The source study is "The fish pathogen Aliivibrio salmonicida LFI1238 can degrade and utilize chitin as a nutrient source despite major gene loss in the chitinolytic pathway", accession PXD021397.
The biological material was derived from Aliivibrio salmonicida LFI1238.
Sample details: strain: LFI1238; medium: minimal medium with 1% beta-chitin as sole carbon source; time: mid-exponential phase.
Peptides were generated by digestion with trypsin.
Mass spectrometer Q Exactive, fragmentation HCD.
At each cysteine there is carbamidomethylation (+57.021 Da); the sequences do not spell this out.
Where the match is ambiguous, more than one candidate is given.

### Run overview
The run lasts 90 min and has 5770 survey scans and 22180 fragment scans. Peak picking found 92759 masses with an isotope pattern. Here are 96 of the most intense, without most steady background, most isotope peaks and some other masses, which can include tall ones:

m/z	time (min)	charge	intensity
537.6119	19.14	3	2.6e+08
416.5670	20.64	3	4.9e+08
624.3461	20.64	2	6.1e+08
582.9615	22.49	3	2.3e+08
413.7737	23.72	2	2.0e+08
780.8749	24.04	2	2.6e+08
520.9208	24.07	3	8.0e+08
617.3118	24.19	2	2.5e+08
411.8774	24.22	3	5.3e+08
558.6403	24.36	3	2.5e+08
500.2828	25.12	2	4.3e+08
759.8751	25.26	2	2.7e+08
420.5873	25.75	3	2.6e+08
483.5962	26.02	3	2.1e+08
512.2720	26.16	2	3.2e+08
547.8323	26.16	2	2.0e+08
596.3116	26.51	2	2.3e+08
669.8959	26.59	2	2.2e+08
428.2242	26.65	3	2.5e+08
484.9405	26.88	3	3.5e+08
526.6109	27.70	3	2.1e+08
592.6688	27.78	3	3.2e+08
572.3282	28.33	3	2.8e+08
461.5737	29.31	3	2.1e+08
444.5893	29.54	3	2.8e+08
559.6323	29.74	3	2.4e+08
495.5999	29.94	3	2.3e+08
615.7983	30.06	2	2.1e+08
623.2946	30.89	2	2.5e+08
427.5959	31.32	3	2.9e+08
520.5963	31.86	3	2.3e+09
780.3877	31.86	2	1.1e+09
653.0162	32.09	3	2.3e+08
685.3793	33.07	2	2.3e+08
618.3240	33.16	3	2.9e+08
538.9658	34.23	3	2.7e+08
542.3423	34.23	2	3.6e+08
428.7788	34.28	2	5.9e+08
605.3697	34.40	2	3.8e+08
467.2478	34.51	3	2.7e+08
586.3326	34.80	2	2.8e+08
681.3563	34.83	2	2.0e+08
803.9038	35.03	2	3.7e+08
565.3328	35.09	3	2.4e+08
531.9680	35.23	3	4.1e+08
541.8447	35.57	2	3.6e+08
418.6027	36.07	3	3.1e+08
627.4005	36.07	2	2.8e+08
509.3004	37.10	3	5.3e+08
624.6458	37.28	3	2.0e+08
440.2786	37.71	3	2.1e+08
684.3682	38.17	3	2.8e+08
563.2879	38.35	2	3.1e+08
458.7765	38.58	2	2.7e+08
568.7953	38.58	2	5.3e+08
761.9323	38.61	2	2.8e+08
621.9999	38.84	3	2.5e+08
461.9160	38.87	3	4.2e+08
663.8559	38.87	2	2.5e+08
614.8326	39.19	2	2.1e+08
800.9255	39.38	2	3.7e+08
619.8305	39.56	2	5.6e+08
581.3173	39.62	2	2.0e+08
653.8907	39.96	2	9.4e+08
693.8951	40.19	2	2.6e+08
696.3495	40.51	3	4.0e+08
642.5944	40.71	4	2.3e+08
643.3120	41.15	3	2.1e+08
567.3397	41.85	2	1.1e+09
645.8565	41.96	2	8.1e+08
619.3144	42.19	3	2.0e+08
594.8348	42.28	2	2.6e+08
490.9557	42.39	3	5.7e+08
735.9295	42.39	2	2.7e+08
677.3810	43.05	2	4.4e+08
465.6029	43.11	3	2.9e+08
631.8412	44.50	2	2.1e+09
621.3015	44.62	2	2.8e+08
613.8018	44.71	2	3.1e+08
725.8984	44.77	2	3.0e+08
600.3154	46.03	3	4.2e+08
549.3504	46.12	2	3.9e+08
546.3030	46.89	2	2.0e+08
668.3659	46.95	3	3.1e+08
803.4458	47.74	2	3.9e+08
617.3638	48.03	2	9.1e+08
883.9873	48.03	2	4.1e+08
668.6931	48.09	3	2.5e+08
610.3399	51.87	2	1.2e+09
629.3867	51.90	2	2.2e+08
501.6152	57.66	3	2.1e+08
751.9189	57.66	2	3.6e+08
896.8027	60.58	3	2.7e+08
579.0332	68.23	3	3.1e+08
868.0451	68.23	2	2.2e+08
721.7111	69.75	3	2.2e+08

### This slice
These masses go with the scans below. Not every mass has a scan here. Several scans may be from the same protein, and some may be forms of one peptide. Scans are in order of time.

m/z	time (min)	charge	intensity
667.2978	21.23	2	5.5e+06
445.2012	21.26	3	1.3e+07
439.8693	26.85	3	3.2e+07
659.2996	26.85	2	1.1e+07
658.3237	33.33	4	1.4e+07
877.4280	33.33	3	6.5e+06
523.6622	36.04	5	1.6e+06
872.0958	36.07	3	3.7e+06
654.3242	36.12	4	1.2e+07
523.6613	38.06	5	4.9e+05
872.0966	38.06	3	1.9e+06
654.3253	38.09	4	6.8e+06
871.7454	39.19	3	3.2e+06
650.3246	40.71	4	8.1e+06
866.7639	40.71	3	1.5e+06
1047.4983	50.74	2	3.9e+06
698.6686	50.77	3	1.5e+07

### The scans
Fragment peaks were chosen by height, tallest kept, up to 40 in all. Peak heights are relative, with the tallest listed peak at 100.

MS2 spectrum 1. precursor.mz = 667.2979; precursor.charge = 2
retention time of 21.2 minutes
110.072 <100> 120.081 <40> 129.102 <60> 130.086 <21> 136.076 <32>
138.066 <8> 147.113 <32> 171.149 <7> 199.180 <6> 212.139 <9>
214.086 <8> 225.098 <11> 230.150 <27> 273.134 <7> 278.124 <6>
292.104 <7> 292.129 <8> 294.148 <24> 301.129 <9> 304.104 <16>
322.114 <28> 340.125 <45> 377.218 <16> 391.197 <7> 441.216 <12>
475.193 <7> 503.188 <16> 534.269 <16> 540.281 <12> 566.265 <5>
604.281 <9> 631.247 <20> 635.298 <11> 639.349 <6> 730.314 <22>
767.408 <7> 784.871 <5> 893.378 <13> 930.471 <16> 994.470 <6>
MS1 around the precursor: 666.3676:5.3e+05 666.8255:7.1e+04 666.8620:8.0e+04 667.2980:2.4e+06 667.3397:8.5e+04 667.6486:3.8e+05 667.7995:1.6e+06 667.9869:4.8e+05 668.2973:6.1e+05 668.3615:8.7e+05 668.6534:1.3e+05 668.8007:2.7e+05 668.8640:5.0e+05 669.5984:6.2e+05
Matched peaks:
147.113,y1
294.148,y2
441.216,y3
604.281,y4
994.470,y7
566.265,y8 2+
340.125,b3
503.188,b4
631.247,b5
730.314,b6
893.378,b7
129.102,y1-H2O
130.086,y1-NH3
230.150,y2-CH4SO
377.218,y3-CH4SO
540.281,y4-CH4SO
639.349,y5-CH4SO
767.408,y6-CH4SO
930.471,y7-CH4SO
534.269,y8-CH4SO 2+
322.114,b3-H2O
475.193,a4
635.298,precursor-CH4SO 2+
225.098,SH internal
273.134,HY-CO internal
292.129,YQ internal
301.129,HY internal
391.197,YQV internal
110.072,immonium H
120.081,immonium F
136.076,immonium Y
Match: DSHYQVYFM[Oxidation]K 0.99
Protein: Putative outer membrane protein (VSAL_I0165, B6EPC2)

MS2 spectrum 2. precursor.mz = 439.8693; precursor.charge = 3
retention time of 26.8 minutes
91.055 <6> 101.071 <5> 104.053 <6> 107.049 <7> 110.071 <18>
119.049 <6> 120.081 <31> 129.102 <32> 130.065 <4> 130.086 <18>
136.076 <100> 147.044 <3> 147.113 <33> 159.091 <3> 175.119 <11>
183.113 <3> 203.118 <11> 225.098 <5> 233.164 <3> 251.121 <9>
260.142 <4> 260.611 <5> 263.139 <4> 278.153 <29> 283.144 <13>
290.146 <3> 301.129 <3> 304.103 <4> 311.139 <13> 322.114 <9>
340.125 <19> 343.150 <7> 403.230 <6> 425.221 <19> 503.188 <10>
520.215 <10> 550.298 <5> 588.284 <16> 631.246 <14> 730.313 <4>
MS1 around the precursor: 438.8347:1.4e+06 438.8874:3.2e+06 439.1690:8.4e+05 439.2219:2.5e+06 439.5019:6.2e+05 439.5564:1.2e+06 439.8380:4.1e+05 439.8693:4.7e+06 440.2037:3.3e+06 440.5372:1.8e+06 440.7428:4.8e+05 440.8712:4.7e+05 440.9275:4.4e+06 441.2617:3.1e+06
Relative to scan 1, the neutral mass is about 16.00 Da lighter. The peaks in common include that scan's b3, b4, b5, b6 and y1. Shifted by that mass: scan 1's y2 to 278.153, y3 to 425.221, y4 to 588.284.
Matched peaks:
147.113,y1
278.153,y2
425.221,y3
588.284,y4
340.125,b3
503.188,b4
631.246,b5
730.313,b6
129.102,y1-H2O
130.086,y1-NH3
260.142,y2-H2O
322.114,b3-H2O
225.098,SH internal
263.139,VY internal
283.144,YF-CO internal
301.129,HY internal
311.139,YF internal
101.071,immonium Q
104.053,immonium M
110.071,immonium H
120.081,immonium F
136.076,immonium Y
Match: DSHYQVYFMK 0.99
Protein: Putative outer membrane protein (VSAL_I0165, B6EPC2)

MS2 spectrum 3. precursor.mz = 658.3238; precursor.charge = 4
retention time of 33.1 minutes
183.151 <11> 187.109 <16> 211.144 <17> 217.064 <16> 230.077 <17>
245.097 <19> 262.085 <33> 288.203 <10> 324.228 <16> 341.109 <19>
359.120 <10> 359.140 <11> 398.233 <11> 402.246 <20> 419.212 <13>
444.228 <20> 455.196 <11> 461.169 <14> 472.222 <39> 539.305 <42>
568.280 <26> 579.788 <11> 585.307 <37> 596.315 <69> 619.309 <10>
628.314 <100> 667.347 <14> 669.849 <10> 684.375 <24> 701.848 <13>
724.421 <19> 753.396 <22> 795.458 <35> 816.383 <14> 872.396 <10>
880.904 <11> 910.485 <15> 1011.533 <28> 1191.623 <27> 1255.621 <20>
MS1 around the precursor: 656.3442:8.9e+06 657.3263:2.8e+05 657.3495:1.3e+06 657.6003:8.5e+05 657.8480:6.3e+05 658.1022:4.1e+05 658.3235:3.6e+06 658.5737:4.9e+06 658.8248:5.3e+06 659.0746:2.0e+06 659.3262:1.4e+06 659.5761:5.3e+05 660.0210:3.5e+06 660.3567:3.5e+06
Matched peaks:
288.203,y2
402.246,y3
539.305,y4
724.421,y6
795.458,y7
398.233,y7 2+
910.485,y8
1011.533,y9
579.788,y10 2+
1255.621,y11
628.314,y11 2+
419.212,y11 3+
701.848,y12 2+
816.383,y14 2+
880.904,y15 2+
262.085,b2
359.140,b3
472.222,b4
585.307,b5
684.375,b6
1191.623,y11-CH4SO
596.315,y11-CH4SO 2+
619.309,y11-H2O 2+
669.849,y12-CH4SO 2+
872.396,y15-NH3 2+
455.196,b4-NH3
568.280,b5-NH3
667.347,b6-NH3
753.396,b7-H2O
444.228,a4
183.151,PL-CO internal
187.109,VS internal
211.144,PL internal
230.077,DN internal
245.097,PM[Oxidation] internal
324.228,PLL internal
341.109,EDN-H2O internal
359.120,EDN internal
461.169,PM[Oxidation]TD internal
Match: M[Oxidation]NPLLVSVEDNFPM[Oxidation]TDAGKHNIR 0.99
Protein: Putative outer membrane protein (VSAL_I0165, B6EPC2)

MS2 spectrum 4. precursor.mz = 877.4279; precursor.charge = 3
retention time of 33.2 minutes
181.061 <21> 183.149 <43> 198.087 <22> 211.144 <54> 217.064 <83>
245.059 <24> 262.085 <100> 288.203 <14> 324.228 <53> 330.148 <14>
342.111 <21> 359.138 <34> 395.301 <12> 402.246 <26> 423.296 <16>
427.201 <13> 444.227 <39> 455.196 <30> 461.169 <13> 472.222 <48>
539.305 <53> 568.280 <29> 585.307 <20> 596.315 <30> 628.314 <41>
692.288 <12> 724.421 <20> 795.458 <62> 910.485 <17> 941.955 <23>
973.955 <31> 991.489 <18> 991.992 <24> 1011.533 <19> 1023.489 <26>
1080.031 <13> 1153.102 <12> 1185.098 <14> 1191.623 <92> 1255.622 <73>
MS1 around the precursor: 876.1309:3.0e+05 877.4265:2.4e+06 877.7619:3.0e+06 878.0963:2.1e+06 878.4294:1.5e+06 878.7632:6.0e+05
The same neutral mass as scan 3, in a different charge state and at about the same time. Recurring here: that scan's y3, y4, y6, y7, y8, y9, y11 and y11 2+.
Matched peaks:
288.203,y2
402.246,y3
539.305,y4
724.421,y6
795.458,y7
910.485,y8
1011.533,y9
1255.622,y11
628.314,y11 2+
973.955,y17 2+
1023.489,y18 2+
1080.031,y19 2+
1185.098,y21 2+
262.085,b2
359.138,b3
472.222,b4
585.307,b5
1191.623,y11-CH4SO
596.315,y11-CH4SO 2+
941.955,y17-CH4SO 2+
991.489,y18-CH4SO 2+
1153.102,y21-CH4SO 2+
198.087,b2-CH4SO
245.059,b2-NH3
342.111,b3-NH3
455.196,b4-NH3
568.280,b5-NH3
444.227,a4
183.149,PL-CO internal
211.144,PL internal
324.228,PLL internal
423.296,PLLV internal
461.169,PM[Oxidation]TD internal
991.992,y18-CH4SO 2+ 13C
Match: M[Oxidation]NPLLVSVEDNFPM[Oxidation]TDAGKHNIR 0.99
Protein: Putative outer membrane protein (VSAL_I0165, B6EPC2)

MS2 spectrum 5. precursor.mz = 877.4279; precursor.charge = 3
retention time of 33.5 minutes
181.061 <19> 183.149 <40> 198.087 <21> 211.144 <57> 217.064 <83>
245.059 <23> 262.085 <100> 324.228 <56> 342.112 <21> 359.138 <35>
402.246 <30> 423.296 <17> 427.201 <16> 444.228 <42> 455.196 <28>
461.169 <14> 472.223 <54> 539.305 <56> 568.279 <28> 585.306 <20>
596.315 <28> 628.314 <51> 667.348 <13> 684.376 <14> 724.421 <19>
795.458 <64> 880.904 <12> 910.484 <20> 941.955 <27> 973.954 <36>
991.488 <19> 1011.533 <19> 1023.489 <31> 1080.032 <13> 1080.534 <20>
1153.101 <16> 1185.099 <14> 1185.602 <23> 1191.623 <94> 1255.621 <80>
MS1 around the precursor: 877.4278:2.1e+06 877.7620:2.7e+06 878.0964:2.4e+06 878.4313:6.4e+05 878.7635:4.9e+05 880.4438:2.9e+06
The same precursor as scan 4 and at about the same time. Shared peaks include scan 4's y8, y9, y11, y11 2+, y17 2+, y18 2+, y19 2+ and y21 2+.
Matched peaks:
402.246,y3
539.305,y4
724.421,y6
795.458,y7
910.484,y8
1011.533,y9
1255.621,y11
628.314,y11 2+
880.904,y15 2+
973.954,y17 2+
1023.489,y18 2+
1080.032,y19 2+
1185.099,y21 2+
262.085,b2
359.138,b3
472.223,b4
585.306,b5
684.376,b6
1191.623,y11-CH4SO
596.315,y11-CH4SO 2+
941.955,y17-CH4SO 2+
991.488,y18-CH4SO 2+
1153.101,y21-CH4SO 2+
198.087,b2-CH4SO
245.059,b2-NH3
342.112,b3-NH3
455.196,b4-NH3
568.279,b5-NH3
667.348,b6-NH3
444.228,a4
183.149,PL-CO internal
211.144,PL internal
324.228,PLL internal
423.296,PLLV internal
461.169,PM[Oxidation]TD internal
1080.534,y19 2+ 13C
1185.602,y21 2+ 13C
Match: M[Oxidation]NPLLVSVEDNFPM[Oxidation]TDAGKHNIR 0.99
Protein: Putative outer membrane protein (VSAL_I0165, B6EPC2)

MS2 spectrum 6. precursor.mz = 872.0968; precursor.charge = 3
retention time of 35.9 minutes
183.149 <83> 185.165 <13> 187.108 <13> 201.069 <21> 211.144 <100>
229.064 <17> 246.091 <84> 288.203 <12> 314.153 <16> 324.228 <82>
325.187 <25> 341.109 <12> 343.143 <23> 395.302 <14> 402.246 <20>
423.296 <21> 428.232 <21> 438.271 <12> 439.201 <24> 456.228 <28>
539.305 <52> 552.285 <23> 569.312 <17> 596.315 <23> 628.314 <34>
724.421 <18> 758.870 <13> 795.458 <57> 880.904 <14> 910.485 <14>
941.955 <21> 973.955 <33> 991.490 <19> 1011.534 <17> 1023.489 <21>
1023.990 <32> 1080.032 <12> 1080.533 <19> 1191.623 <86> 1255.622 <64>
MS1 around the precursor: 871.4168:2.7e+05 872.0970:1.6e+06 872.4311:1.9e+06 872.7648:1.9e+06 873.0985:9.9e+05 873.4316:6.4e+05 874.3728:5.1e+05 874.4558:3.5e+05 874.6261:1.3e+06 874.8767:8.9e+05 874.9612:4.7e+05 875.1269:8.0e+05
Against scan 4, the neutral mass is about 15.99 Da lighter. The peaks in common include scan 4's y7, y8, y9, y11, y11 2+, y17 2+, y18 2+ and y19 2+. Shifted by that mass: scan 4's b2 to 246.091, b3 to 343.143, b4 to 456.228, b5 to 569.312.
Matched peaks:
288.203,y2
402.246,y3
539.305,y4
724.421,y6
795.458,y7
910.485,y8
1011.534,y9
1255.622,y11
628.314,y11 2+
758.870,y13 2+
880.904,y15 2+
973.955,y17 2+
1023.489,y18 2+
1080.032,y19 2+
246.091,b2
343.143,b3
456.228,b4
569.312,b5
1191.623,y11-CH4SO
596.315,y11-CH4SO 2+
941.955,y17-CH4SO 2+
991.490,y18-CH4SO 2+
229.064,b2-NH3
439.201,b4-NH3
552.285,b5-NH3
1080.533,b10-H2O
428.232,a4
183.149,PL-CO internal
187.108,VS internal
211.144,PL internal
324.228,PLL internal
325.187,NPL internal
423.296,PLLV internal
438.271,NPLL internal
1023.990,y18 2+ 13C
Match: MNPLLVSVEDNFPM[Oxidation]TDAGKHNIR 0.99
Protein: Putative outer membrane protein (VSAL_I0165, B6EPC2)

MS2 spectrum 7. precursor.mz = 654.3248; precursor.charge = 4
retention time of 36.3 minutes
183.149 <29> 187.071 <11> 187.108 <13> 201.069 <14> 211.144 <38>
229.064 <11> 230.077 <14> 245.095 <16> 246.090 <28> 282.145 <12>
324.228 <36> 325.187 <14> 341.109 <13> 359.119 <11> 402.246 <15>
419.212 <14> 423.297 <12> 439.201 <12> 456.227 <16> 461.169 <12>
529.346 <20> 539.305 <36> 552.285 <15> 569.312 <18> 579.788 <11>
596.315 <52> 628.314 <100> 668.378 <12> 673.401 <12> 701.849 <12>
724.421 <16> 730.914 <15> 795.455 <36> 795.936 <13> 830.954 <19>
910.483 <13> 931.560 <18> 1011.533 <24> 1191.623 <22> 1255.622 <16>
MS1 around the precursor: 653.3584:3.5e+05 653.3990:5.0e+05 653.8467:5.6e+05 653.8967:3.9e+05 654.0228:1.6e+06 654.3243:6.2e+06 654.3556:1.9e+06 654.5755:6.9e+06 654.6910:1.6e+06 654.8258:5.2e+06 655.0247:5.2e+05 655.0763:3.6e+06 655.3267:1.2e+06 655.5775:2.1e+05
Same neutral mass as scan 6, in a different charge state and at about the same time. Recurring here: scan 6's y3, y4, y6, y7, y8, y9, y11 and y11 2+.
Matched peaks:
402.246,y3
539.305,y4
724.421,y6
795.455,y7
910.483,y8
1011.533,y9
579.788,y10 2+
1255.622,y11
628.314,y11 2+
419.212,y11 3+
701.849,y12 2+
246.090,b2
456.227,b4
569.312,b5
668.378,b6
1191.623,y11-CH4SO
596.315,y11-CH4SO 2+
229.064,b2-NH3
439.201,b4-NH3
552.285,b5-NH3
183.149,PL-CO internal
187.071,DA internal
187.108,VS internal
211.144,PL internal
230.077,DN internal
245.095,PM[Oxidation] internal
324.228,PLL internal
325.187,NPL internal
341.109,EDN-H2O internal
359.119,EDN internal
423.297,PLLV internal
461.169,PM[Oxidation]TD internal
Match: MNPLLVSVEDNFPM[Oxidation]TDAGKHNIR 0.99
Protein: Putative outer membrane protein (VSAL_I0165, B6EPC2)

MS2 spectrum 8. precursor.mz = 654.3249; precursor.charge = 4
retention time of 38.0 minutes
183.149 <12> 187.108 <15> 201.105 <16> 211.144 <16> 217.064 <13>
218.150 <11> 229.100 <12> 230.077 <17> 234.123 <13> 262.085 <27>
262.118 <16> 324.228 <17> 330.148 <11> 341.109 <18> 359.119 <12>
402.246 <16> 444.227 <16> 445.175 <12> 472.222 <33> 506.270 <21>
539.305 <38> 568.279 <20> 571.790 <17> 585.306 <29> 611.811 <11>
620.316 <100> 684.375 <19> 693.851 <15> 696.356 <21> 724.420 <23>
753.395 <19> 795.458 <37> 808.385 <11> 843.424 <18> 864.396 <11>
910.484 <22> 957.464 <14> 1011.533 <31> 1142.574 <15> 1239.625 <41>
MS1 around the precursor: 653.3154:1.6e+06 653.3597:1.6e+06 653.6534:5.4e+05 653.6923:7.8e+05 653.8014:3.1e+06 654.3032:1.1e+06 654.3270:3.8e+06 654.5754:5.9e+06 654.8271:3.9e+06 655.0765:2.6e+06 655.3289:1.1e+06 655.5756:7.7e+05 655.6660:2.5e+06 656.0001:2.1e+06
The same precursor as scan 7, but 2 min later. A modification may sit on another residue here, which would move the fragments between the two sites. The peaks in common include that scan's y3, y4, y6, y7, y8 and y9.
Matched peaks:
402.246,y3
539.305,y4
724.420,y6
795.458,y7
910.484,y8
1011.533,y9
506.270,y9 2+
1142.574,y10
571.790,y10 2+
1239.625,y11
620.316,y11 2+
693.851,y12 2+
808.385,y14 2+
262.085,b2
472.222,b4
585.306,b5
684.375,b6
864.396,y15-NH3 2+
568.279,b5-NH3
753.395,b7-H2O
444.227,a4
183.149,PL-CO internal
187.108,VS internal
201.105,PM-CO internal
211.144,PL internal
229.100,PM internal
230.077,DN internal
234.123,NF-CO internal
262.118,NF internal
324.228,PLL internal
330.148,PMT internal
341.109,EDN-H2O internal
359.119,EDN internal
445.175,PMTD internal
Match: M[Oxidation]NPLLVSVEDNFPMTDAGKHNIR 0.99
Protein: Putative outer membrane protein (VSAL_I0165, B6EPC2)

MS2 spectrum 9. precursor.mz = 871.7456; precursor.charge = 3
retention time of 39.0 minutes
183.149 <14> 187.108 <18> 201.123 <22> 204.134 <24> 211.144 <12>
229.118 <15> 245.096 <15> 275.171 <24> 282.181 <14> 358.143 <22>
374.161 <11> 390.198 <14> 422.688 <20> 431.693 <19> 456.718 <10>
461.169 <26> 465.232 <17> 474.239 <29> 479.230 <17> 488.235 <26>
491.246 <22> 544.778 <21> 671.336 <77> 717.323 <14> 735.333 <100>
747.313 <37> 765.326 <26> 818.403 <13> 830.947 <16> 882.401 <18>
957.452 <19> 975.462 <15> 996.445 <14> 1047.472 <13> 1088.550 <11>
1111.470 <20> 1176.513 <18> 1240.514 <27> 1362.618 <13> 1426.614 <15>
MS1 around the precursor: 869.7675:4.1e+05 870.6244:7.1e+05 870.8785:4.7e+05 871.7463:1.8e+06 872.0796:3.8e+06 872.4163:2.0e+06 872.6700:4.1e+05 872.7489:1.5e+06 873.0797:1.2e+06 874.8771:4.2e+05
Matched peaks:
204.134,y2
275.171,y3
390.198,y4
491.246,y5
735.333,y7
882.401,y8
996.445,y9
1111.470,y10
1240.514,y11
1426.614,y13
229.118,b2
765.326,b6
431.693,b7 2+
975.462,b8
488.235,b8 2+
1088.550,b9
544.778,b9 2+
187.108,y2-NH3
671.336,y7-CH4SO
717.323,y7-H2O
818.403,y8-CH4SO
1047.472,y10-CH4SO
1176.513,y11-CH4SO
1362.618,y13-CH4SO
747.313,b6-H2O
374.161,b6-H2O 2+
422.688,b7-H2O 2+
957.452,b8-H2O
479.230,b8-H2O 2+
201.123,a2
183.149,PL-CO internal
211.144,PL internal
245.096,PM[Oxidation] internal
461.169,PM[Oxidation]TD internal
Match: EVMKM[Dioxidation]NPLLVSVEDNFPM[Oxidation]TDAGK 0.50 / EVM[Dioxidation]KMNPLLVSVEDNFPM[Oxidation]TDAGK 0.35
Same sequence; the site is what is uncertain.
Protein: Putative outer membrane protein (VSAL_I0165, B6EPC2)

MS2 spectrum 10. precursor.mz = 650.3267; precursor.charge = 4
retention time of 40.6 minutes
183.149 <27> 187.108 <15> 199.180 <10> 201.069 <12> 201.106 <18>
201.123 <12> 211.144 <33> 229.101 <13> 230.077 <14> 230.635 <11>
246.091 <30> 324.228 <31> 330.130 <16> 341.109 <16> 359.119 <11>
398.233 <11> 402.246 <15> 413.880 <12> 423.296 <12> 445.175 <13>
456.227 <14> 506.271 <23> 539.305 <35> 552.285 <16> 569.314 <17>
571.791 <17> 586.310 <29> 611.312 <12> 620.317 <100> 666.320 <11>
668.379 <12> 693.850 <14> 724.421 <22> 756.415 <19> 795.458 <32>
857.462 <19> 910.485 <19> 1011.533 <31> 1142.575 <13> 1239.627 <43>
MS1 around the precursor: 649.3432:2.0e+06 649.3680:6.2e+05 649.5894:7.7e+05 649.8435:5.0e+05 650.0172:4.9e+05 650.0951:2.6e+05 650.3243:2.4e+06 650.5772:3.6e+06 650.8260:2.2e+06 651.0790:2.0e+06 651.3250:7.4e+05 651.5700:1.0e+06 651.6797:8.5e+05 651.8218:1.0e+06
Relative to scan 6, this peptide measures about 15.99 Da lighter. The peaks in common include that scan's b4, b5, y3, y4, y6, y7, y8 and y9. Shifted by that mass, divided by the ion's charge: that scan's y11 to 1239.627, y11 2+ to 620.317.
Matched peaks:
402.246,y3
539.305,y4
724.421,y6
795.458,y7
398.233,y7 2+
910.485,y8
1011.533,y9
506.271,y9 2+
1142.575,y10
571.791,y10 2+
1239.627,y11
620.317,y11 2+
413.880,y11 3+
693.850,y12 2+
246.091,b2
456.227,b4
569.314,b5
668.379,b6
611.312,y11-H2O 2+
552.285,b5-NH3
183.149,PL-CO internal
187.108,VS internal
201.106,PM-CO internal
211.144,PL internal
229.101,PM internal
230.077,DN internal
324.228,PLL internal
341.109,EDN-H2O internal
359.119,EDN internal
423.296,PLLV internal
445.175,PMTD internal
Match: MNPLLVSVEDNFPMTDAGKHNIR 0.99
Protein: Putative outer membrane protein (VSAL_I0165, B6EPC2)

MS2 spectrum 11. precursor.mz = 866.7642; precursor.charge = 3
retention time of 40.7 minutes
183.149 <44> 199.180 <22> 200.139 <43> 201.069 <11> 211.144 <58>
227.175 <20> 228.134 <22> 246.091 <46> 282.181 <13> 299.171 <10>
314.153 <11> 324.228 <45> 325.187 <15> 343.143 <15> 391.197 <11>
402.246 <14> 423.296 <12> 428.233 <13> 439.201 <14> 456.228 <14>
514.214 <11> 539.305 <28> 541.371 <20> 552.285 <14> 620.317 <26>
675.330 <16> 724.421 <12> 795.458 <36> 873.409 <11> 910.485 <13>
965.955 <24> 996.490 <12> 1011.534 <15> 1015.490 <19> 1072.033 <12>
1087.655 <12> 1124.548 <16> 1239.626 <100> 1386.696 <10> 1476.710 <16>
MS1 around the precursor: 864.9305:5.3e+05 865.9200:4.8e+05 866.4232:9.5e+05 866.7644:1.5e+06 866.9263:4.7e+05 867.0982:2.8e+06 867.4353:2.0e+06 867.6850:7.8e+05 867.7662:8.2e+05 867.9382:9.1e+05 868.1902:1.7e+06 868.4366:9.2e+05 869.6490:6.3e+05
The same neutral mass as scan 10, at another charge and at about the same time. The peaks in common include scan 10's y3, y4, y6, y7, y8, y9, y11 and y11 2+.
Matched peaks:
402.246,y3
539.305,y4
724.421,y6
795.458,y7
910.485,y8
1011.534,y9
1239.626,y11
620.317,y11 2+
1386.696,y12
965.955,y17 2+
1015.490,y18 2+
1072.033,y19 2+
246.091,b2
343.143,b3
456.228,b4
439.201,b4-NH3
552.285,b5-NH3
428.233,a4
183.149,PL-CO internal
199.180,LL-CO internal
200.139,NI-CO internal
211.144,PL internal
227.175,LL internal
228.134,NI internal
324.228,PLL internal
325.187,NPL internal
423.296,PLLV internal
Match: MNPLLVSVEDNFPMTDAGKHNIR 0.99
Protein: Putative outer membrane protein (VSAL_I0165, B6EPC2)

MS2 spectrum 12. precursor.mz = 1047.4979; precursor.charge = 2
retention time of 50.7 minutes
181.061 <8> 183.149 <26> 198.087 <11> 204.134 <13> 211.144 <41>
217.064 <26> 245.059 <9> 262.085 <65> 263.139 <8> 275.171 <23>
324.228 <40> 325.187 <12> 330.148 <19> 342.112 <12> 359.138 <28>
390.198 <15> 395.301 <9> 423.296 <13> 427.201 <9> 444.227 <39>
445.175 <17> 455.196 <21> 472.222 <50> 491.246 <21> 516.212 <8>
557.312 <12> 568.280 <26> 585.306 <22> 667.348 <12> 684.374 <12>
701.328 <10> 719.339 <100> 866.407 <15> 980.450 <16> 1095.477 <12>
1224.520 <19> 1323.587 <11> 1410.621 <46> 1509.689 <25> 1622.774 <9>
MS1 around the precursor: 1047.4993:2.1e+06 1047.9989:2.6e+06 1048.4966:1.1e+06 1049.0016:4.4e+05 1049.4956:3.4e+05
Relative to scan 6, this peptide measures about 520.29 Da lighter. Shifted by that mass: scan 6's y6 to 204.134 (y2 here), y7 to 275.171 (y3 here), y8 to 390.198 (y4 here), y9 to 491.246 (y5 here).
Matched peaks:
204.134,y2
275.171,y3
390.198,y4
491.246,y5
719.339,y7
866.407,y8
980.450,y9
1095.477,y10
1224.520,y11
1323.587,y12
1410.621,y13
1509.689,y14
1622.774,y15
262.085,b2
359.138,b3
472.222,b4
585.306,b5
684.374,b6
701.328,y7-H2O
198.087,b2-CH4SO
245.059,b2-NH3
342.112,b3-NH3
455.196,b4-NH3
568.280,b5-NH3
667.348,b6-NH3
444.227,a4
557.312,a5
183.149,PL-CO internal
211.144,PL internal
324.228,PLL internal
325.187,NPL internal
330.148,PMT internal
423.296,PLLV internal
445.175,PMTD internal
516.212,PMTDA internal
Match: M[Oxidation]NPLLVSVEDNFPMTDAGK 0.98
Protein: Putative outer membrane protein (VSAL_I0165, B6EPC2)

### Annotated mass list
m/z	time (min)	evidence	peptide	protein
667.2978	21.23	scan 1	DSHYQVYFM[Oxidation]K	Putative outer membrane protein (B6EPC2)
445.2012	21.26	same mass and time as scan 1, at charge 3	DSHYQVYFM[Oxidation]K	Putative outer membrane protein (B6EPC2)
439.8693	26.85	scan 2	DSHYQVYFMK	Putative outer membrane protein (B6EPC2)
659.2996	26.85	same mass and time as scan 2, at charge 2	DSHYQVYFMK	Putative outer membrane protein (B6EPC2)
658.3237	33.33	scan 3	M[Oxidation]NPLLVSVEDNFPM[Oxidation]TDAGKHNIR	Putative outer membrane protein (B6EPC2)
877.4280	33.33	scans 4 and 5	M[Oxidation]NPLLVSVEDNFPM[Oxidation]TDAGKHNIR	Putative outer membrane protein (B6EPC2)
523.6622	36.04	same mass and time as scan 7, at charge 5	MNPLLVSVEDNFPM[Oxidation]TDAGKHNIR	Putative outer membrane protein (B6EPC2)
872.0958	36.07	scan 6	MNPLLVSVEDNFPM[Oxidation]TDAGKHNIR	Putative outer membrane protein (B6EPC2)
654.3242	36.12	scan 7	MNPLLVSVEDNFPM[Oxidation]TDAGKHNIR	Putative outer membrane protein (B6EPC2)
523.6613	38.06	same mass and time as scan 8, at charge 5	M[Oxidation]NPLLVSVEDNFPMTDAGKHNIR	Putative outer membrane protein (B6EPC2)
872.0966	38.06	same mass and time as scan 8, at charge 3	M[Oxidation]NPLLVSVEDNFPMTDAGKHNIR	Putative outer membrane protein (B6EPC2)
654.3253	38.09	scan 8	M[Oxidation]NPLLVSVEDNFPMTDAGKHNIR	Putative outer membrane protein (B6EPC2)
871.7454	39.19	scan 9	EVMKM[Dioxidation]NPLLVSVEDNFPM[Oxidation]TDAGK (site uncertain)	Putative outer membrane protein (B6EPC2)
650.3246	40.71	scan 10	MNPLLVSVEDNFPMTDAGKHNIR	Putative outer membrane protein (B6EPC2)
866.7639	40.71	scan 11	MNPLLVSVEDNFPMTDAGKHNIR	Putative outer membrane protein (B6EPC2)
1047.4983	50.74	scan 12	M[Oxidation]NPLLVSVEDNFPMTDAGK	Putative outer membrane protein (B6EPC2)
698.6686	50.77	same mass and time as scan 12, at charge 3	M[Oxidation]NPLLVSVEDNFPMTDAGK	Putative outer membrane protein (B6EPC2)

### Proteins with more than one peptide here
- Scans 1, 2, 3, 4, 5, 6, 7, 8, 9, 10, 11 and 12: 4 peptides of Putative outer membrane protein (VSAL_I0165, B6EPC2). These scans cover residues 72-108 of its 367 residues.